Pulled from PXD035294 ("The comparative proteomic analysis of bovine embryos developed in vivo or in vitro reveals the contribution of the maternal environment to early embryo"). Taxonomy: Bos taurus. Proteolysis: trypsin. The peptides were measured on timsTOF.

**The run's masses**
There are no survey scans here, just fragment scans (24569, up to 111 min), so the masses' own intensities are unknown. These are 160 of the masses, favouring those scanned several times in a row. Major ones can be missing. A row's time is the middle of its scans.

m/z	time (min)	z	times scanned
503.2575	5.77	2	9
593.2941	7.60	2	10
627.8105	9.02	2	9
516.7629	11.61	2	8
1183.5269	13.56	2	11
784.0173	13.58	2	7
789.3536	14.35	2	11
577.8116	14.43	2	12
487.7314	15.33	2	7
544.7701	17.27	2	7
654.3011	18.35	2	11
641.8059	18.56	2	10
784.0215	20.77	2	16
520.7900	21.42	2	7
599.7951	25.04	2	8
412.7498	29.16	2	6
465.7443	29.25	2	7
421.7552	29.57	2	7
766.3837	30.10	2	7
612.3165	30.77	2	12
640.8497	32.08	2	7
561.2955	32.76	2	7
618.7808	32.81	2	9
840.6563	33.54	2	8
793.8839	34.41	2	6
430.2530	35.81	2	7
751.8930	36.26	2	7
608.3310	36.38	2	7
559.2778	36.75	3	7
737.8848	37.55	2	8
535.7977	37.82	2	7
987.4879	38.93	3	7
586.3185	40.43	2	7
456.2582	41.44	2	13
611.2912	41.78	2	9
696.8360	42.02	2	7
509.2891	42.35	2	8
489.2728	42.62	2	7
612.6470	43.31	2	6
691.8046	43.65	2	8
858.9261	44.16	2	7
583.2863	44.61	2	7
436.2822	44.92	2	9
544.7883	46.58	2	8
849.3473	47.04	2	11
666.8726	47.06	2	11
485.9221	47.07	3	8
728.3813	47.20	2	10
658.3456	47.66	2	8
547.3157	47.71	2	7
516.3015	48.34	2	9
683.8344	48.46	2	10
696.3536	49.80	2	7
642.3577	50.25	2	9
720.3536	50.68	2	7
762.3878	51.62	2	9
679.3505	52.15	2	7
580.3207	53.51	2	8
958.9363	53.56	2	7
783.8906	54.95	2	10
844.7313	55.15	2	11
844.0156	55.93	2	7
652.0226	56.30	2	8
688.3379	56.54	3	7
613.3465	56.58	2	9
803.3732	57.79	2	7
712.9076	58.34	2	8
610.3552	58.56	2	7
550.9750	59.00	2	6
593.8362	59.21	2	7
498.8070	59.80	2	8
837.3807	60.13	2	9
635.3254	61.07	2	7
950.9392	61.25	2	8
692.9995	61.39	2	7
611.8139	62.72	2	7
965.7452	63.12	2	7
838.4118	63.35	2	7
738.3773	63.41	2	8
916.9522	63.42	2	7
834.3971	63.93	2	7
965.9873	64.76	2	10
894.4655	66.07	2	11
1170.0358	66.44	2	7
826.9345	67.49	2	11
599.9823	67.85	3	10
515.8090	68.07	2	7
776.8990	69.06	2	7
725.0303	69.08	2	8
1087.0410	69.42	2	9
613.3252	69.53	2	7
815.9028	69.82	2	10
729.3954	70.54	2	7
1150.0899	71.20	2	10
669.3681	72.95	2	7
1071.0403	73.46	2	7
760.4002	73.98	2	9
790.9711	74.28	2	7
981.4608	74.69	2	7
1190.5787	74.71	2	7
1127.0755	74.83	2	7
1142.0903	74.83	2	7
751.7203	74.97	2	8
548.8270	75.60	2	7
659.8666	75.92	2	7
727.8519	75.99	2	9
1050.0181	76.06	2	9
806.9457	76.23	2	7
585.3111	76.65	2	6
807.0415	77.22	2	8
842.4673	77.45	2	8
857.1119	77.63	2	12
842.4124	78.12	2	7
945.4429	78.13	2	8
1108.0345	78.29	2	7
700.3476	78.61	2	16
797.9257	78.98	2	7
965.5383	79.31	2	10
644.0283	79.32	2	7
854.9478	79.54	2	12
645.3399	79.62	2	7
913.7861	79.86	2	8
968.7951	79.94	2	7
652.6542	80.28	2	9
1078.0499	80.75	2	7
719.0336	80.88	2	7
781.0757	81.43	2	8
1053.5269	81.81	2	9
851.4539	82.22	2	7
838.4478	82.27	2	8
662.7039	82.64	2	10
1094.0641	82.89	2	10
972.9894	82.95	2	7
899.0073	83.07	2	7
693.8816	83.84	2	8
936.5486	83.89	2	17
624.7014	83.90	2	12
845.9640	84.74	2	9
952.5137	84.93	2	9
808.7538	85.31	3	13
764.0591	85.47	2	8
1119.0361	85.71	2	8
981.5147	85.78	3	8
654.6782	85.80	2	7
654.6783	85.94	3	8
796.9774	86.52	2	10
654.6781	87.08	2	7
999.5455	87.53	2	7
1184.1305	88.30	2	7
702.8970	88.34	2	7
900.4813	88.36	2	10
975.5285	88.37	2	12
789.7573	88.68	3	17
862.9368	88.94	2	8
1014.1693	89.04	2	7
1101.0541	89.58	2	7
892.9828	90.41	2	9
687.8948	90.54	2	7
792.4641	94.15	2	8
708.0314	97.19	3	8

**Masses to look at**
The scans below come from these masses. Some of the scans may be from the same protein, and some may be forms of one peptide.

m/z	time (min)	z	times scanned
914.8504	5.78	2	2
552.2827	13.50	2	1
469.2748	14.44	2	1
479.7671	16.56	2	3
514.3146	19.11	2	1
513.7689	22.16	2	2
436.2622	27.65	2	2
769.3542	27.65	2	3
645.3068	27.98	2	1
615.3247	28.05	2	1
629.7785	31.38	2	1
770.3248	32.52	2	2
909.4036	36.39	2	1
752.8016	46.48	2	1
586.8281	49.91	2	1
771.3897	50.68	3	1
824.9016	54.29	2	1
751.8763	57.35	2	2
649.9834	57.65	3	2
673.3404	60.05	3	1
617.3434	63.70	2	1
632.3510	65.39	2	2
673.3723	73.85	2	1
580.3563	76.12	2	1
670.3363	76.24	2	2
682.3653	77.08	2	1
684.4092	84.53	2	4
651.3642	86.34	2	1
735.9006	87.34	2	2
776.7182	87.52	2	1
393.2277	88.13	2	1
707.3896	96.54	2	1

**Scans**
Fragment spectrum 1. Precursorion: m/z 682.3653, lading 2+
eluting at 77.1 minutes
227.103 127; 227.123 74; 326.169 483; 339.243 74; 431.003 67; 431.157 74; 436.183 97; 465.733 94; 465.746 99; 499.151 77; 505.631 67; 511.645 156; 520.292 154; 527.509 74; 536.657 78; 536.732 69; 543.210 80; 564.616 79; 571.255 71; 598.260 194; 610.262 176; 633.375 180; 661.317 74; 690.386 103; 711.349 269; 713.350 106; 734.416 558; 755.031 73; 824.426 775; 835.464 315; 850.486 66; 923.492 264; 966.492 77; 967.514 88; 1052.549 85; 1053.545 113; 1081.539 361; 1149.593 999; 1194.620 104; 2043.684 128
Likeliest peptide: TLPEVLIMEYR [confident, 99%]
From: 3-hydroxyisobutyryl-CoA hydrolase, mitochondrial (HIBCH, Q2HJ73)
Fragment assignments:
598.26: y4+
711.35: y5+
824.43: y6+
923.49: y7+
1052.55: y8+
1149.59: y9+
326.17: int. PEV
Probable co-eluting peptide: VALDMTTLTIMR [z=2] - y4+ 520.29, y5+ 633.38, y6+ 734.42, y7+ 835.46, y9+ 1081.54, y10+ 1194.62

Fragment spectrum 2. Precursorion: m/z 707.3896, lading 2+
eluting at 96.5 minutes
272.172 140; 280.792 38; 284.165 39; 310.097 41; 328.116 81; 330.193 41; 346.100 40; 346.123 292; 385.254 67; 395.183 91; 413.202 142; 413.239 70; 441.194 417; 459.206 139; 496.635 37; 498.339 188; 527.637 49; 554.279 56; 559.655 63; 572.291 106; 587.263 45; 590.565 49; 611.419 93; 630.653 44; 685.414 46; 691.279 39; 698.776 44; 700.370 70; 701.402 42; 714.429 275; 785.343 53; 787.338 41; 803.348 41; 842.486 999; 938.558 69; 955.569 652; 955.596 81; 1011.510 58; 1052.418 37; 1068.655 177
Likeliest peptide: EDTLLQCLLLPR [confident, 99%]
From: NLR family pyrin domain containing 8 (NLRP8, E1BL33)
Fragment assignments:
272.17: y2+
385.25: y3+
498.34: y4+
611.42: y5+
714.43: y6+
842.49: y7+
955.57: y8+
1068.66: y9+
346.12: b3+
459.21: b4+
572.29: b5+
803.35: b7+
413.24: y7-NH3++
328.12: b3-H2O+
441.19: b4-H2O+
554.28: b5-H2O+
785.34: b7-H2O+
1011.51: b9-H2O+

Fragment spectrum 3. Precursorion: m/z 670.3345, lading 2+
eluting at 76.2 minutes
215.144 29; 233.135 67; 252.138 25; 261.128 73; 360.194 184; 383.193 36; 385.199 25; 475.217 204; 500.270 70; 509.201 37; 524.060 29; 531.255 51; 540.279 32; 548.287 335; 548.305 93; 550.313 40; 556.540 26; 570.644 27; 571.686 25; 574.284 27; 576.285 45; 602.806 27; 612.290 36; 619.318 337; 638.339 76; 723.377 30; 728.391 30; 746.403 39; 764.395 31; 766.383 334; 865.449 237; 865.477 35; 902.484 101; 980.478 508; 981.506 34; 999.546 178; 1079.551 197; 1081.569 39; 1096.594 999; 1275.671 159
Likeliest peptide: M[+15.9949]LVDVFAPEFR [confident, 99%]
From: WASH complex subunit 4 (WASHC4, A0A3Q1MJ20)
Fragment assignments:
548.29: y4+
619.32: y5+
766.38: y6+
865.45: y7+
980.48: y8+
1079.55: y9+
540.28: y9++
261.13: b2+
360.19: b3+
475.22: b4+
574.28: b5+
531.26: y4-NH3+
728.39: b7-CH4SO+
233.14: a2+
638.34: precursor-CH4SO++

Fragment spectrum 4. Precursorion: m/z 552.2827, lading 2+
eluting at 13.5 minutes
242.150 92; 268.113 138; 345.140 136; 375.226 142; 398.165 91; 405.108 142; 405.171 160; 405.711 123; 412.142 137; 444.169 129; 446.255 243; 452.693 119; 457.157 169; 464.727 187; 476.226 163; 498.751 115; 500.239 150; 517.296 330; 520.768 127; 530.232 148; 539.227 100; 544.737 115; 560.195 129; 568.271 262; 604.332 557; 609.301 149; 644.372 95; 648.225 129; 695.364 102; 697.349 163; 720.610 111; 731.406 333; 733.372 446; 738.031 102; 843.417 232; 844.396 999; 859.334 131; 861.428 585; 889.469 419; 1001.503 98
Likeliest peptide: ELQESAAVEK [confident, 99%]
From: Monoacylglycerol lipase ABHD6 (ABHD6, Q1LZ86)
Fragment assignments:
375.23: y3+
446.26: y4+
517.30: y5+
604.33: y6+
733.37: y7+
861.43: y8+
500.24: b4+
843.42: y8-H2O+
844.40: y8-NH3+
242.15: int. LQ
345.14: int. QES

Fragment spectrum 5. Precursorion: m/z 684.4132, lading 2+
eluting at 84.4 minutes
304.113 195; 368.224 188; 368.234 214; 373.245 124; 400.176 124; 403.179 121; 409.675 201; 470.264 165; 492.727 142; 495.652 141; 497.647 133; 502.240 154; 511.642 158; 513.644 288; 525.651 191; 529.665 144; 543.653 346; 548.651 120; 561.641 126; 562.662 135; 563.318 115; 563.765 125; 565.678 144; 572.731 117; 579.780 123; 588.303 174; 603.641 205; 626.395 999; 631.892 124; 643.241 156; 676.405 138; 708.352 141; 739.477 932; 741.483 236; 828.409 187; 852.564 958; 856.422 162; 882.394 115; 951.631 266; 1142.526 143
Likeliest peptide: IDSTVLLGALPLR [probable, 90%]
From: NADH dehydrogenase [ubiquinone] iron-sulfur protein 3, mitochondrial (NDUFS3, F1MS25)
Fragment assignments:
626.40: y6+
739.48: y7+
852.56: y8+
951.63: y9+
368.23: y3-NH3+
304.11: int. DST

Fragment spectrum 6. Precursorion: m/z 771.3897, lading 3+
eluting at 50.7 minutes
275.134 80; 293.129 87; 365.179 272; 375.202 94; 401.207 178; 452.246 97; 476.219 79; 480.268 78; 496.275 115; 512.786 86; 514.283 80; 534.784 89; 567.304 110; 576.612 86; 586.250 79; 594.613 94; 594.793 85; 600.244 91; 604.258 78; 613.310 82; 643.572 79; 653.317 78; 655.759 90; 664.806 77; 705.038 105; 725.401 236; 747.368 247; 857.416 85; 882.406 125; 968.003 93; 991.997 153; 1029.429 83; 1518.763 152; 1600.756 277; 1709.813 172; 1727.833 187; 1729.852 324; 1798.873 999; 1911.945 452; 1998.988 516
Likeliest peptide: EALSLAQM[+15.9949]QEQTLQLEHQAK [probable, 90%]
From: ATPase family AAA domain-containing protein 3 (ATAD3, A7YWC4)
Fragment assignments:
725.40: y6+
1727.83: y14+
1798.87: y15+
1911.95: y16+
1998.99: y17+
401.21: b4+
514.28: b5+
1709.81: y14-H2O+
496.28: b5-H2O+
567.30: b6-H2O+

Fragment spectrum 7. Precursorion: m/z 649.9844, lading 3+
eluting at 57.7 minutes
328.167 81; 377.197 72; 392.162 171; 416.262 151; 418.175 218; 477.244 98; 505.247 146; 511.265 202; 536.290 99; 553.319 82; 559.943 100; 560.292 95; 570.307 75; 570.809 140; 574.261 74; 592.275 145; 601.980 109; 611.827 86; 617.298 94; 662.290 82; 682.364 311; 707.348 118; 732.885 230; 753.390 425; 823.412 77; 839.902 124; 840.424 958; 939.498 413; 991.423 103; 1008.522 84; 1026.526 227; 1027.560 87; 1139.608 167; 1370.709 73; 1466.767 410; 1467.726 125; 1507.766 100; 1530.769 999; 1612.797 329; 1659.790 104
Likeliest peptide: NGVM[+15.9949]PFM[+15.9949]LSVSAEHLQR [confident, 99%]
From: NLR family pyrin domain containing 8 (NLRP8, E1BL33)
Fragment assignments:
416.26: y3+
553.32: y4+
682.36: y5+
753.39: y6+
377.20: y6++
840.42: y7+
939.50: y8+
1026.53: y9+
1139.61: y10+
570.31: y10++
1530.77: y13+
418.18: b4+
662.29: b6+
536.29: y4-NH3+
823.41: y7-NH3+
1008.52: y9-H2O+
505.25: y9-NH3++
1466.77: y13-CH4SO+
1659.79: y14-H2O+
991.42: b9-H2O+
392.16: int. M[+15.9949]PF
592.28: int. PFM[+15.9949]LS

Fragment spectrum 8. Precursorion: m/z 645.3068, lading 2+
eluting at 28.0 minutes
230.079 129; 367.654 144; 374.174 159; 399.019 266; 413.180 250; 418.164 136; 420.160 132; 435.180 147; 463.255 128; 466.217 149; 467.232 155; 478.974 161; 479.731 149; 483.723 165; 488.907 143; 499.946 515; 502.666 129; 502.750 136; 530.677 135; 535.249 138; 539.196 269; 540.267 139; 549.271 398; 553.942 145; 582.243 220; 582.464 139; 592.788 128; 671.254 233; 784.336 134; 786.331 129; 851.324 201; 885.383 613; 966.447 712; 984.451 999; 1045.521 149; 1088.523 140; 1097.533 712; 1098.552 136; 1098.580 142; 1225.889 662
Likeliest peptide: TTNGC[+57.0215]HLTVISS [confident, 99%]
From: Breast cancer anti-estrogen resistance 4 (BCAR4, A9Q1J9)
Fragment assignments:
671.25: b6+
784.34: b7+
885.38: b8+
984.45: b9+
1097.53: b10+
549.27: b10++
592.79: b11++
966.45: b9-H2O+
483.72: b9-H2O++
540.27: b10-H2O++

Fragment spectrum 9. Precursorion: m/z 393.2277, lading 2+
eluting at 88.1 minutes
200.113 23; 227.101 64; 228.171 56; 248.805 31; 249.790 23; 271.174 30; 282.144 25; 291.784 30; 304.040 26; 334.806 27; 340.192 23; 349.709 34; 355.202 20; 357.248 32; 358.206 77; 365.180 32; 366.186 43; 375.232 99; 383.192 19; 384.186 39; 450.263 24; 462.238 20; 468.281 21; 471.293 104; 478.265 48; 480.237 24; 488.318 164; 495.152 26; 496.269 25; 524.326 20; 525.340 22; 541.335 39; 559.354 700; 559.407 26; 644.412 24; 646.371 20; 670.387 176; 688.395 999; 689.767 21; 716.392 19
Likeliest peptide: PEALSLR [confident, 98%]
From: NLR family pyrin domain containing 8 (NLRP8, E1BL33)
Fragment assignments:
375.23: y3+
488.32: y4+
559.35: y5+
688.40: y6+
227.10: b2+
271.17: y2-NH3+
358.21: y3-NH3+
471.29: y4-NH3+
541.34: y5-H2O+
670.39: y6-H2O+
480.24: b5-H2O+

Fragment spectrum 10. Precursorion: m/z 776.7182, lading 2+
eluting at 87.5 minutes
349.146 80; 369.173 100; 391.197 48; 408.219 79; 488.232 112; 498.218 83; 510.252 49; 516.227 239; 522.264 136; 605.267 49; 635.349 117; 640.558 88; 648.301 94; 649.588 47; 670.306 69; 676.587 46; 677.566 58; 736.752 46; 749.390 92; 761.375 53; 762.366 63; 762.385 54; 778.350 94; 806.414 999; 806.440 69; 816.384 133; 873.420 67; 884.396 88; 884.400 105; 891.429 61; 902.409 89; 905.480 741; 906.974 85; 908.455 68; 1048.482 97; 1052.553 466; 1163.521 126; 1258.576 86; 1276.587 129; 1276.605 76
Likeliest peptide: none found

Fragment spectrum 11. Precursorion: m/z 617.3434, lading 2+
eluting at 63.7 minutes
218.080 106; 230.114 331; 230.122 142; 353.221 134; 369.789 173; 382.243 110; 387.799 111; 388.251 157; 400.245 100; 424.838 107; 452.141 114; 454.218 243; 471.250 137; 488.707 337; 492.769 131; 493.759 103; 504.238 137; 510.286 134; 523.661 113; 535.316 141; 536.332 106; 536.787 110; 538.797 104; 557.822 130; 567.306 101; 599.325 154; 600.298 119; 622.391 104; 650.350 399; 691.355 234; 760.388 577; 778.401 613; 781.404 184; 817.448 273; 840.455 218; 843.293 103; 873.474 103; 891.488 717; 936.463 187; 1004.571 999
Likeliest peptide: TQIIQDFLQK [confident, 99%]
From: DNA ligase (LIG3, F1MQY1)
Fragment assignments:
388.25: y3+
535.32: y4+
650.35: y5+
778.40: y6+
891.49: y7+
1004.57: y8+
230.11: b2+
760.39: y6-H2O+
873.47: y7-H2O+
557.82: y9-H2O++
567.31: b5-NH3+
504.24: int. IQDF

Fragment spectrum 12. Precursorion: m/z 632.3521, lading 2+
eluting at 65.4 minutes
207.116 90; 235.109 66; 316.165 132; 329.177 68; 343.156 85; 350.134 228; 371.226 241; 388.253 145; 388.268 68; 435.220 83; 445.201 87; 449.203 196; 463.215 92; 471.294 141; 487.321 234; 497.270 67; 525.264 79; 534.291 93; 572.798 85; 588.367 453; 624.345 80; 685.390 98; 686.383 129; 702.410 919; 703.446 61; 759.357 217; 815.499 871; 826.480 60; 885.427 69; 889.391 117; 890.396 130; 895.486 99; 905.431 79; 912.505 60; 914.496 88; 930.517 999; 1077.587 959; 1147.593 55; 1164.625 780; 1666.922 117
Likeliest peptide: VSFDLNTVQIK [confident, 99%]
From: Next to BRCA1 gene 1 protein (NBR1, A6QQS9)
Fragment assignments:
388.25: y3+
487.32: y4+
588.37: y5+
702.41: y6+
815.50: y7+
930.52: y8+
1077.59: y9+
1164.63: y10+
449.20: b4+
371.23: y3-NH3+
685.39: y6-NH3+
912.51: y8-H2O+
1147.59: y10-NH3+
316.17: b3-H2O+
759.36: b7-H2O+
343.16: int. DLN
350.13: int. SFD
463.22: int. SFDL

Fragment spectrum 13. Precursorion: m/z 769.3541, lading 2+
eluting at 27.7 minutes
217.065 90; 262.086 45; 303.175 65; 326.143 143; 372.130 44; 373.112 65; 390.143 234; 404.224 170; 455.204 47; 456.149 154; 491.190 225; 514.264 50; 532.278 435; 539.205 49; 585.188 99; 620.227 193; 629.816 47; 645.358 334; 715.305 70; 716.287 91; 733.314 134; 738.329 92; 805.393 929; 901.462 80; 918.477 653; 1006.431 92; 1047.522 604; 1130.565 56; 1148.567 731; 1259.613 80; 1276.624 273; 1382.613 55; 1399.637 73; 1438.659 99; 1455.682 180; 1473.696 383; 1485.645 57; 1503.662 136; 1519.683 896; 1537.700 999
Likeliest peptide: M[+15.9949]NQTELC[+57.0215]LQTQR [confident, 99%]
From: NLR family pyrin domain containing 8 (NLRP8, E1BL33)
Fragment assignments:
303.18: y2+
404.22: y3+
532.28: y4+
645.36: y5+
805.39: y6+
918.48: y7+
1047.52: y8+
1148.57: y9+
1276.62: y10+
262.09: b2+
390.14: b3+
491.19: b4+
620.23: b5+
733.31: b6+
1006.43: b8+
514.26: y4-H2O+
1130.57: y9-H2O+
629.82: y10-H2O++
326.14: b3-CH4SO+
372.13: b3-H2O+
373.11: b3-NH3+
715.31: b6-H2O+
716.29: b6-NH3+
1537.70: precursor+

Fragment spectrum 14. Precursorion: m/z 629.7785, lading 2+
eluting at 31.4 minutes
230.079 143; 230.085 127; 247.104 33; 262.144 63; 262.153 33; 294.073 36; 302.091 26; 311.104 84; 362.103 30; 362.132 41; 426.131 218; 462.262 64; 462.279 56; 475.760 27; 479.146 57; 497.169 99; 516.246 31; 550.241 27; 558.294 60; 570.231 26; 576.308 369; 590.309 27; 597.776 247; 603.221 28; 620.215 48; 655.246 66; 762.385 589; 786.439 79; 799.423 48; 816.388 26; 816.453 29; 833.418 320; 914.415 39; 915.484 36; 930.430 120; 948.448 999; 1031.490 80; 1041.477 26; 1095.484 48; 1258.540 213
Likeliest peptide: YM[+15.9949]DAWNTVSR [confident, 99%]
From: Mitochondrial import inner membrane translocase subunit (TIMM13, A1A4M0)
Fragment assignments:
262.15: y2+
462.26: y4+
576.31: y5+
762.39: y6+
833.42: y7+
948.45: y8+
1095.48: y9+
311.10: b2+
426.13: b3+
497.17: b4+
558.29: y5-H2O+
816.39: y7-NH3+
930.43: y8-H2O+
1031.49: y9-CH4SO+
247.10: b2-CH4SO+
362.13: b3-CH4SO+
597.78: precursor-CH4SO++
1258.54: precursor+

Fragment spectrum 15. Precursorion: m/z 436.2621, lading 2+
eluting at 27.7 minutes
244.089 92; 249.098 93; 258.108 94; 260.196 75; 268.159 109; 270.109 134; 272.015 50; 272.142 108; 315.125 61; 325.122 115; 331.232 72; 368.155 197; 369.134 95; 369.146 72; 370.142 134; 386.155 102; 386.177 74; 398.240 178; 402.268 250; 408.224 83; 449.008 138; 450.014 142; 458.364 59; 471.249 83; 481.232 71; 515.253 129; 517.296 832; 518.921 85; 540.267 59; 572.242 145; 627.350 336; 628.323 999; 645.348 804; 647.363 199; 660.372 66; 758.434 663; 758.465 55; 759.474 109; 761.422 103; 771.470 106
Likeliest peptide: LLQDAALK [confident, 99%]
From: NLR family pyrin domain containing 8 (NLRP8, E1BL33)
Fragment assignments:
260.20: y2+
331.23: y3+
402.27: y4+
517.30: y5+
645.35: y6+
758.43: y7+
627.35: y6-H2O+
628.32: y6-NH3+
244.09: int. QD
258.11: int. DAA
315.13: int. QDA

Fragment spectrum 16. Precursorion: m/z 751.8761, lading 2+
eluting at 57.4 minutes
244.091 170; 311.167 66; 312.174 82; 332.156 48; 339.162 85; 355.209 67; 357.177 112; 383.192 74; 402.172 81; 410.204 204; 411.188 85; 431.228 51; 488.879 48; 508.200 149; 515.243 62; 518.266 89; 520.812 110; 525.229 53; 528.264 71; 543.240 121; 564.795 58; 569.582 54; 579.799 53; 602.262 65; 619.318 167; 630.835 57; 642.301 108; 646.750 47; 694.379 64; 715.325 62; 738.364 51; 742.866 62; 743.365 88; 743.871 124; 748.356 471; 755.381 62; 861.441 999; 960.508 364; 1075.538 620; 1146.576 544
Likeliest peptide: ENIADVLETYHAK [confident, 99%]
From: 3-hydroxyisobutyryl-CoA hydrolase, mitochondrial (HIBCH, Q2HJ73)
Fragment assignments:
355.21: y3+
518.27: y4+
619.32: y5+
748.36: y6+
861.44: y7+
431.23: y7++
960.51: y8+
1075.54: y9+
1146.58: y10+
244.09: b2+
357.18: b3+
543.24: b5+
642.30: b6+
755.38: b7+
564.80: y10-H2O++
339.16: b3-H2O+
410.20: b4-H2O+
411.19: b4-NH3+
525.23: b5-H2O+
738.36: b7-NH3+
515.24: a5+
742.87: precursor-H2O++
743.37: precursor-NH3++
743.87: precursor-NH3++ isotope

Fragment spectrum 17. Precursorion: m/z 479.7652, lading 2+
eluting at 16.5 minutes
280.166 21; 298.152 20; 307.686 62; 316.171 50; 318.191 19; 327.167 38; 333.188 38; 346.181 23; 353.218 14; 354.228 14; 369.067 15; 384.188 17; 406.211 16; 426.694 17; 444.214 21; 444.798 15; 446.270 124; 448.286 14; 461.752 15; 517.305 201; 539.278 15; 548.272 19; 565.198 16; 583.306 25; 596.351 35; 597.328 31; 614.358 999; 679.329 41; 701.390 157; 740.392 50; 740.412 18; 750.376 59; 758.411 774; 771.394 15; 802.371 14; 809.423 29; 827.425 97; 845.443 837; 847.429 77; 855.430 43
Likeliest peptide: LSGSPALASR [confident, 99%]
From: NLR family pyrin domain containing 8 (NLRP8, E1BL33)
Fragment assignments:
333.19: y3+
446.27: y4+
517.31: y5+
614.36: y6+
307.69: y6++
701.39: y7+
758.41: y8+
845.44: y9+
596.35: y6-H2O+
597.33: y6-NH3+
827.43: y9-H2O+
327.17: b4-H2O+
353.22: int. PALA

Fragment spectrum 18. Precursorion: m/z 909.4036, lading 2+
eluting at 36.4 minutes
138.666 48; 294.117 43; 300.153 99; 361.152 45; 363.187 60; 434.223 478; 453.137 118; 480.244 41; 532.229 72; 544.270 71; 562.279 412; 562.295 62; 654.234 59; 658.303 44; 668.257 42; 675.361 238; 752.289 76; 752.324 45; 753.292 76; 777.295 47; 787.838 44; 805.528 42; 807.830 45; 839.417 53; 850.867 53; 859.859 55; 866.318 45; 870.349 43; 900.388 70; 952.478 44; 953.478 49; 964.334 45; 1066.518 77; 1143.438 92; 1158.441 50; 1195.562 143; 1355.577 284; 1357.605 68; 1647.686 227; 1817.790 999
Likeliest peptide: VAEYC[+57.0215]ENNYIQATDK [confident, 99%]
From: Abl interactor 1 (ABI1, A0AAA9U0N9)
Fragment assignments:
363.19: y3+
434.22: y4+
562.28: y5+
675.36: y6+
952.48: y8+
1066.52: y9+
1195.56: y10+
1355.58: y11+
1647.69: y13+
859.86: y14++
300.15: b3+
752.29: b6+
866.32: b7+
1143.44: b9+
544.27: y5-H2O+
850.87: y14-H2O++
900.39: precursor-H2O++
1817.79: precursor+
953.48: y8+ isotope

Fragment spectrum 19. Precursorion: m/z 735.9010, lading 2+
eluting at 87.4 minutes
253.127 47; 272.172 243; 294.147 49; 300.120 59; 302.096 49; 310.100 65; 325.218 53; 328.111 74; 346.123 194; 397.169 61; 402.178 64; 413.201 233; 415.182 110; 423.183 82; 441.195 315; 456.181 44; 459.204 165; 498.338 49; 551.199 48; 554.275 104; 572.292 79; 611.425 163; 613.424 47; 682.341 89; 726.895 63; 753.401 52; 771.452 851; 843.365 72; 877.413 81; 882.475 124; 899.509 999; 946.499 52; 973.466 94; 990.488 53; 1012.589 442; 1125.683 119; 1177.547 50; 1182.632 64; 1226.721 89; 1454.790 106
Compared with scan 2, the neutral mass is about 57.02 Da heavier. Recurring here: scan 2's b3+, b4+, b5+, y2+, y4+ and y5+. Shifted by that mass: scan 2's y6+ to 771.45, y7+ to 899.51, y8+ to 1012.59, y9+ to 1125.68.
Likeliest peptide: EDTLLQC[+57.0215]LLLPR [confident, 99%]
From: NLR family pyrin domain containing 8 (NLRP8, E1BL33)
Fragment assignments:
272.17: y2+
498.34: y4+
611.43: y5+
771.45: y6+
899.51: y7+
1012.59: y8+
1125.68: y9+
1226.72: y10+
346.12: b3+
459.20: b4+
572.29: b5+
973.47: b8+
882.48: y7-NH3+
328.11: b3-H2O+
441.20: b4-H2O+
554.28: b5-H2O+
682.34: b6-H2O+
843.37: b7-NH3+
726.90: precursor-H2O++
402.18: int. LQC[+57.0215]

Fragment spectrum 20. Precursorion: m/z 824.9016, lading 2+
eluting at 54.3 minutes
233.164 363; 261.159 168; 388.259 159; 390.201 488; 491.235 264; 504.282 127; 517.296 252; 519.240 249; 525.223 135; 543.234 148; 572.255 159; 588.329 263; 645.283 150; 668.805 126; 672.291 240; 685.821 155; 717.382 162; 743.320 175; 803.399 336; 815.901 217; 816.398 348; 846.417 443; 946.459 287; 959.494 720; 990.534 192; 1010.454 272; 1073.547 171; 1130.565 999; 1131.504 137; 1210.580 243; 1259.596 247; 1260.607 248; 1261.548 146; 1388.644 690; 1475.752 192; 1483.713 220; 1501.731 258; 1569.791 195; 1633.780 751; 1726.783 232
Likeliest peptide: FLEEGNLEEAEIQK [confident, 99%]
From: Oxysterol-binding protein (OSBPL3, F1MLJ5)
Fragment assignments:
388.26: y3+
517.30: y4+
588.33: y5+
717.38: y6+
846.42: y7+
959.49: y8+
1073.55: y9+
1130.57: y10+
1259.60: y11+
1388.64: y12+
1501.73: y13+
261.16: b2+
390.20: b3+
519.24: b4+
803.40: b7+
1261.55: b11+
685.82: y12-H2O++
1483.71: y13-H2O+
672.29: b6-H2O+
233.16: a2+
815.90: precursor-H2O++
816.40: precursor-NH3++
1260.61: y11+ isotope

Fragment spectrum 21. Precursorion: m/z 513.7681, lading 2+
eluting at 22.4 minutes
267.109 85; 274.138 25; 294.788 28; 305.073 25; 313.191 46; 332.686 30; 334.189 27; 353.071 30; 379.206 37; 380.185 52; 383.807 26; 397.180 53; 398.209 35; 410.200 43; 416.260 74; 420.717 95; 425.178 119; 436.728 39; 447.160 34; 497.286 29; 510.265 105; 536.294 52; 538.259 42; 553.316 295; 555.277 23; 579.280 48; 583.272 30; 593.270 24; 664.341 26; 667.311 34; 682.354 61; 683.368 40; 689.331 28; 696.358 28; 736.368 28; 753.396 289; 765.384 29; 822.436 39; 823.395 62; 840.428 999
Relative to scan 7, the neutral mass is about 921.41 Da lighter. Recurring here: that scan's y3+, y4+, y5+, y6+ and y7+.
Likeliest peptide: SVSAEHLQR [confident, 99%]
From: NLR family pyrin domain containing 8 (NLRP8, E1BL33)
Fragment assignments:
416.26: y3+
553.32: y4+
682.35: y5+
753.40: y6+
840.43: y7+
420.72: y7++
274.14: b3+
536.29: y4-NH3+
664.34: y5-H2O+
736.37: y6-NH3+
823.40: y7-NH3+
267.11: int. EH
379.21: int. HLQ
425.18: int. SAEH

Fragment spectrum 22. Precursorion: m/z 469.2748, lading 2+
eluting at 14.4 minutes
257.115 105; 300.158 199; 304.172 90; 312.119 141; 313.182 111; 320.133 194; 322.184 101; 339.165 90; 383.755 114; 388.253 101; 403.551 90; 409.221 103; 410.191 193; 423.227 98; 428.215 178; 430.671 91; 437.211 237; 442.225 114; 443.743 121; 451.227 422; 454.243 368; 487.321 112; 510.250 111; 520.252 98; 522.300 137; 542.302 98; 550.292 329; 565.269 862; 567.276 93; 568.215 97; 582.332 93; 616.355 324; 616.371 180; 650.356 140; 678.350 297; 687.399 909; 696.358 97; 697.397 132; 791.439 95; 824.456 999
Likeliest peptide: IHAEVQLK [confident, 99%]
From: WASH complex subunit 4 (WASHC4, A0A3Q1MJ20)
Fragment assignments:
388.25: y3+
487.32: y4+
616.37: y5+
687.40: y6+
824.46: y7+
322.18: b3+
451.23: b4+
550.29: b5+
678.35: b6+
791.44: b7+
304.17: b3-H2O+
522.30: a5+
650.36: a6+
428.22: int. AEVQ
437.21: int. HAEV

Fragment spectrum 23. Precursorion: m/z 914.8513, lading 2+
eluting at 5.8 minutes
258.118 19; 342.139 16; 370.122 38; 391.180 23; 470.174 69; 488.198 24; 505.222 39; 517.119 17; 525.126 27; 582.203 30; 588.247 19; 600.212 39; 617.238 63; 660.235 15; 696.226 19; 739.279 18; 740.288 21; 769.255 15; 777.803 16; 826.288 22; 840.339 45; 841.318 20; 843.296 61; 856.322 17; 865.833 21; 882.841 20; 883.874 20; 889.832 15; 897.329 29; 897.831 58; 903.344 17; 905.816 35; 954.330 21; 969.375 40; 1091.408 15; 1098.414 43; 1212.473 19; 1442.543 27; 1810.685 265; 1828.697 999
Likeliest peptide: QEETENEETSM[+15.9949]NEDK [confident, 99%]
From: Endoplasmic reticulum junction formation protein lunapark (LNPK, F6RBJ1)
Fragment assignments:
391.18: y3+
505.22: y4+
739.28: y6+
840.34: y7+
969.38: y8+
1098.41: y9+
1212.47: y10+
1442.54: y12+
488.20: b4+
617.24: b5+
777.80: y13-NH3++
370.12: b3-NH3+
600.21: b5-NH3+
843.30: b7-NH3+
1828.70: precursor+

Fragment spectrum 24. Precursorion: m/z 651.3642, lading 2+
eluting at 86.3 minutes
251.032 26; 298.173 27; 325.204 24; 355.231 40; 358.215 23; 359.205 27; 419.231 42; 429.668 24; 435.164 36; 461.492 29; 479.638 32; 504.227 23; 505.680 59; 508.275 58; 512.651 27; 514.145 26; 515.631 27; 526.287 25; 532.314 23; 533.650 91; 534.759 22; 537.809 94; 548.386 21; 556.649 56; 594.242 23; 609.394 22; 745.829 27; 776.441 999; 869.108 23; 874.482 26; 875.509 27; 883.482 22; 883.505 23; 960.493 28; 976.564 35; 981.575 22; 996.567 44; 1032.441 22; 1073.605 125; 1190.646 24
Likeliest peptide: LDPTVPFLPFR [confident, 99%]
From: Fatty-acid amide hydrolase 1 (LOC513210, A0AAA9TE34)
Fragment assignments:
419.23: y3+
532.31: y4+
776.44: y6+
875.51: y7+
976.56: y8+
1073.61: y9+
526.29: b5+
883.48: b8+
508.28: b5-H2O+
298.17: a3+

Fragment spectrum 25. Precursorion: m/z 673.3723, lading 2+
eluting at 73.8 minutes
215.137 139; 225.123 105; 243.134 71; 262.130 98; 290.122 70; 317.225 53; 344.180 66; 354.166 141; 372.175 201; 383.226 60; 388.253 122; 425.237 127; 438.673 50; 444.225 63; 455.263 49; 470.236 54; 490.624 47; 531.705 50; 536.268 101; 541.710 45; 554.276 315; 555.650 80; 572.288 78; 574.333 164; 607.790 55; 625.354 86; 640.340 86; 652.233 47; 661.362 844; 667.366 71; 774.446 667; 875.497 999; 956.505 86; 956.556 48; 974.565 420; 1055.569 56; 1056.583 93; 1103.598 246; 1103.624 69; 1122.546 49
Likeliest peptide: ELEVTISWAVAK [confident, 99%]
From: NLR family pyrin domain containing 8 (NLRP8, E1BL33)
Fragment assignments:
388.25: y4+
574.33: y5+
661.36: y6+
774.45: y7+
875.50: y8+
974.57: y9+
1103.60: y10+
243.13: b2+
372.18: b3+
572.29: b5+
956.56: y9-H2O+
225.12: b2-H2O+
354.17: b3-H2O+
554.28: b5-H2O+
667.37: b6-H2O+
215.14: a2+
344.18: a3+
444.23: int. SWAV

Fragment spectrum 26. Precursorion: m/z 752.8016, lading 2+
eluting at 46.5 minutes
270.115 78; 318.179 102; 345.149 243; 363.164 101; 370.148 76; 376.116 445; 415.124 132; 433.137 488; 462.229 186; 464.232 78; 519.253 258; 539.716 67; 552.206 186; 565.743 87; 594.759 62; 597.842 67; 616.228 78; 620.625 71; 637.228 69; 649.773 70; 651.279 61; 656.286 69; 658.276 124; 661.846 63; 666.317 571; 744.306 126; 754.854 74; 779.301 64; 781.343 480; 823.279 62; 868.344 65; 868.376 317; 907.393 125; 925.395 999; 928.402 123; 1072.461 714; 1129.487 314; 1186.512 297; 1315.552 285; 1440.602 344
Likeliest peptide: [+42.0106]-M[+15.9949]EGGFGSDFGGSGGGK [confident, 99%]
From: Mitochondrial import inner membrane translocase subunit (TIMM13, A1A4M0)
Fragment assignments:
318.18: y4+
462.23: y6+
519.25: y7+
666.32: y8+
781.34: y9+
868.38: y10+
925.40: y11+
1072.46: y12+
1129.49: y13+
1186.51: y14+
1315.55: y15+
658.28: y15++
376.12: b3+
433.14: b4+
637.23: b6+
907.39: y11-H2O+
415.12: b4-H2O+

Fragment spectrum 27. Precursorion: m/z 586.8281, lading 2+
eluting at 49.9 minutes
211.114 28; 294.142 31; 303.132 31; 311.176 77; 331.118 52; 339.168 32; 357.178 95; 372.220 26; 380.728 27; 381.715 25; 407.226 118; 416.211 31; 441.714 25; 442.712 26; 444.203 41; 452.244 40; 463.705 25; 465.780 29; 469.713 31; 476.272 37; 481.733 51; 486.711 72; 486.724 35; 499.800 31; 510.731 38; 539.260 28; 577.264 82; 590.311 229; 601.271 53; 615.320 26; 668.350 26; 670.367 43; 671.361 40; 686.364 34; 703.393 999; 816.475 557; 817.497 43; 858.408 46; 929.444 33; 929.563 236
Likeliest peptide: ENLILNSELK [confident, 99%]
From: Phosphatase and actin regulator (PHACTR3, A0AAA9TI87)
Fragment assignments:
476.27: y4+
590.31: y5+
703.39: y6+
816.48: y7+
929.56: y8+
357.18: b3+
686.36: y6-NH3+
339.17: b3-H2O+
452.24: b4-H2O+

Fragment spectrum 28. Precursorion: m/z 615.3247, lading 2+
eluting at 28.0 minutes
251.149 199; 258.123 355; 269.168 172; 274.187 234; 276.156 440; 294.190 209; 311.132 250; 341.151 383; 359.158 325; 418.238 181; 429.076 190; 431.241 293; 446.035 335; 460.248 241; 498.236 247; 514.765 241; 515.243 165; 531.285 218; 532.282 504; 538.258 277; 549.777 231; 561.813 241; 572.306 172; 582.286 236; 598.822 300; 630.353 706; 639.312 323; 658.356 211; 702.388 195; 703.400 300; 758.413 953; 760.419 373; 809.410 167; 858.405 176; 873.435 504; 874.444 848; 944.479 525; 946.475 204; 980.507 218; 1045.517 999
Likeliest peptide: LATADGAVAGEVR [confident, 99%]
From: Angiopoietin like 6 (ANGPTL6, A0A3S5ZPN1)
Fragment assignments:
274.19: y2+
460.25: y4+
531.29: y5+
630.35: y6+
758.41: y8+
873.44: y9+
944.48: y10+
1045.52: y11+
549.78: y12-H2O++
582.29: b7-H2O+
809.41: b10-H2O+

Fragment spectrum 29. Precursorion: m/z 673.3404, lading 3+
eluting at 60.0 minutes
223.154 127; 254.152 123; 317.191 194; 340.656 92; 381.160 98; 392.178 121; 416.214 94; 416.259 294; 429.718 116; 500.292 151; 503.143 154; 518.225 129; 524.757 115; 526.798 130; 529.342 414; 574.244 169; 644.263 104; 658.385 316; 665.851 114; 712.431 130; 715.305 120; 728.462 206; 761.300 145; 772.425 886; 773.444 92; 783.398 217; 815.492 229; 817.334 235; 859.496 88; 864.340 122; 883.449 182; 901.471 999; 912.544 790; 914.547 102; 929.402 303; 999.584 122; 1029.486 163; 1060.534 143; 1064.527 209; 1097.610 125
Likeliest peptide: QLM[+15.9949]EQDVSASPSAQVLGLK as its M+1 isotope [probable, 90%]
From: Oxysterol-binding protein (OSBPL3, F1MLJ5)
Fragment assignments:
728.46: y7+
815.49: y8+
912.54: y9+
999.58: y10+
500.29: y10++
518.23: b4+
761.30: b6+
526.80: y11-H2O++
929.40: b8-H2O+

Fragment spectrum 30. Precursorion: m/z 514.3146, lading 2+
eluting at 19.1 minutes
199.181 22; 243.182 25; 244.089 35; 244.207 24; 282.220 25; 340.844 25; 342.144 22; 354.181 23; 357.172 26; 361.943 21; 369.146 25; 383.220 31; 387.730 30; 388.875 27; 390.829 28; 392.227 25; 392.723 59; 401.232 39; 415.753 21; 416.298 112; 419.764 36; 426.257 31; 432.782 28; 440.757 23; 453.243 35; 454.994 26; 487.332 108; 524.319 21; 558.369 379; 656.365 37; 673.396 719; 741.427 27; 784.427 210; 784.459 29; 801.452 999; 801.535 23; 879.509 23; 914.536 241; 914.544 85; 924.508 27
Relative to scan 15, the neutral mass is about 156.11 Da heavier. Moved by the same mass: that scan's y2+ to 416.30 (y3+ here), y3+ to 487.33 (y4+ here), y4+ to 558.37 (y5+ here), y5+ to 673.40 (y6+ here), y6+ to 801.45 (y7+ here).
Likeliest peptide: LLQDAALKR [confident, 99%]
From: NLR family pyrin domain containing 8 (NLRP8, E1BL33)
Fragment assignments:
416.30: y3+
487.33: y4+
558.37: y5+
673.40: y6+
801.45: y7+
401.23: y7++
914.54: y8+
656.37: y6-NH3+
784.43: y7-NH3+
392.23: y7-H2O++
392.72: y7-NH3++
199.18: a2+
244.09: int. QD
357.17: int. LQD

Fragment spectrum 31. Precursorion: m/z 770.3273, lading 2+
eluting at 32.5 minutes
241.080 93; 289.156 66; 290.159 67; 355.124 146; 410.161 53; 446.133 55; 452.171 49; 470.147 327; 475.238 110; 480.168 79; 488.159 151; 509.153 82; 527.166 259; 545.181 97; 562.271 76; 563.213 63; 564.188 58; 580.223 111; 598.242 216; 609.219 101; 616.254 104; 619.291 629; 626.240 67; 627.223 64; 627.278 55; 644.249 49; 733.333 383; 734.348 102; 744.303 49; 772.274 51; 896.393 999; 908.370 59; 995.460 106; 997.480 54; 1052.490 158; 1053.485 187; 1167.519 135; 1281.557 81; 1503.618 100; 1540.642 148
Likeliest peptide: EENDGVYNGSWGGR [confident, 99%]
From: Alpha-aminoadipic semialdehyde dehydrogenase (ALDH7A1, Q2KJC9)
Fragment assignments:
289.16: y3+
475.24: y4+
562.27: y5+
619.29: y6+
733.33: y7+
896.39: y8+
995.46: y9+
1052.49: y10+
1167.52: y11+
1281.56: y12+
488.16: b4+
545.18: b5+
644.25: b6+
241.08: b2-H2O+
355.12: b3-H2O+
470.15: b4-H2O+
527.17: b5-H2O+
626.24: b6-H2O+
627.22: b6-NH3+
616.25: a6+
1053.49: y10+ isotope

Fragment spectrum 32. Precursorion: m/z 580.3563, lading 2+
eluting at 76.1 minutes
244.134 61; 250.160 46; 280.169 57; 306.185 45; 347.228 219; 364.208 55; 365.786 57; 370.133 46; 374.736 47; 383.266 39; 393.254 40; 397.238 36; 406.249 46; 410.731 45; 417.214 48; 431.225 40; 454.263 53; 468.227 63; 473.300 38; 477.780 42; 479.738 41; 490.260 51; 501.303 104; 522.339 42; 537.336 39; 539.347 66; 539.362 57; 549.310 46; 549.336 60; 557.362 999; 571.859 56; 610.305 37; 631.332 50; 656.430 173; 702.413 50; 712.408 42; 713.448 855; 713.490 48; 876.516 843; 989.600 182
Likeliest peptide: GLLYGVPISLK [confident, 99%]
From: Fatty-acid amide hydrolase 1 (LOC513210, A0AAA9TE34)
Fragment assignments:
347.23: y3+
557.36: y5+
656.43: y6+
713.45: y7+
876.52: y8+
989.60: y9+
417.21: int. YGVP

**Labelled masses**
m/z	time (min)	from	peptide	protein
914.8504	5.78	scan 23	QEETENEETSM[+15.9949]NEDK	LNPK
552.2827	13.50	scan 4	ELQESAAVEK	ABHD6
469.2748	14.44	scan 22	IHAEVQLK	WASHC4
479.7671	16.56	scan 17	LSGSPALASR	NLRP8
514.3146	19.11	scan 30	LLQDAALKR	NLRP8
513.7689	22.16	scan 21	SVSAEHLQR	NLRP8
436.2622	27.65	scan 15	LLQDAALK	NLRP8
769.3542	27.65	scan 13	M[+15.9949]NQTELC[+57.0215]LQTQR	NLRP8
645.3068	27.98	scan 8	TTNGC[+57.0215]HLTVISS	BCAR4
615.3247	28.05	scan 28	LATADGAVAGEVR	ANGPTL6
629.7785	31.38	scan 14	YM[+15.9949]DAWNTVSR	TIMM13
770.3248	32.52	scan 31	EENDGVYNGSWGGR	ALDH7A1
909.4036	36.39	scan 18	VAEYC[+57.0215]ENNYIQATDK	ABI1
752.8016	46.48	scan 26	[+42.0106]-M[+15.9949]EGGFGSDFGGSGGGK	TIMM13
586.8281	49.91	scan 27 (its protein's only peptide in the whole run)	ENLILNSELK	PHACTR3 (rests on one peptide)
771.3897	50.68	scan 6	EALSLAQM[+15.9949]QEQTLQLEHQAK	ATAD3
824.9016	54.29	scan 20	FLEEGNLEEAEIQK	OSBPL3
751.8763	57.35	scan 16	ENIADVLETYHAK	HIBCH
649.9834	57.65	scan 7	NGVM[+15.9949]PFM[+15.9949]LSVSAEHLQR	NLRP8
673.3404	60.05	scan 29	QLM[+15.9949]EQDVSASPSAQVLGLK as its M+1 isotope	OSBPL3
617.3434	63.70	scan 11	TQIIQDFLQK	LIG3
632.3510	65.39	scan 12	VSFDLNTVQIK	NBR1
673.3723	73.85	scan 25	ELEVTISWAVAK	NLRP8
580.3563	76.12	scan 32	GLLYGVPISLK	Fatty-acid amide hydrolase 1 (A0AAA9TE34)
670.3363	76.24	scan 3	M[+15.9949]LVDVFAPEFR	WASHC4
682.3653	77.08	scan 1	TLPEVLIMEYR	HIBCH
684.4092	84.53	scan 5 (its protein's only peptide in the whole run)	IDSTVLLGALPLR	NDUFS3 (rests on one peptide)
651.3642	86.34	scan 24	LDPTVPFLPFR	Fatty-acid amide hydrolase 1 (A0AAA9TE34)
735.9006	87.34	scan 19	EDTLLQC[+57.0215]LLLPR	NLRP8
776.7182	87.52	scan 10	not assigned	-
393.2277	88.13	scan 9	PEALSLR	NLRP8
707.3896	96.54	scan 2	EDTLLQCLLLPR	NLRP8

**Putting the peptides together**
- Scans 1 and 16: 2 peptides of 3-hydroxyisobutyryl-CoA hydrolase, mitochondrial (HIBCH, Q2HJ73). These scans cover residues 238-250 and 321-331 of its 386 residues.
- Scans 2, 7, 9, 13, 15, 17, 19, 21, 25 and 30: 9 peptides of NLR family pyrin domain containing 8 (NLRP8, E1BL33). These scans cover residues 40-56, 110-121, 132-138, 187-198, 266-275, 659-670 and 1003-1011 of its 1061 residues.
- Scans 3 and 22: 2 peptides of WASH complex subunit 4 (WASHC4, A0A3Q1MJ20). These scans cover residues 22-29 and 994-1004 of its 1174 residues.
- Scans 14 and 26: 2 peptides of Mitochondrial import inner membrane translocase subunit (TIMM13, A1A4M0). These scans cover residues 1-16 and 73-82 of its 95 residues.
- Scans 20 and 29: 2 peptides of Oxysterol-binding protein (OSBPL3, F1MLJ5). These scans cover residues 363-381 and 816-829 of its 887 residues.
- Scans 24 and 32: 2 peptides of Fatty-acid amide hydrolase 1 (LOC513210, A0AAA9TE34). These scans cover residues 137-147 and 310-320 of its 708 residues.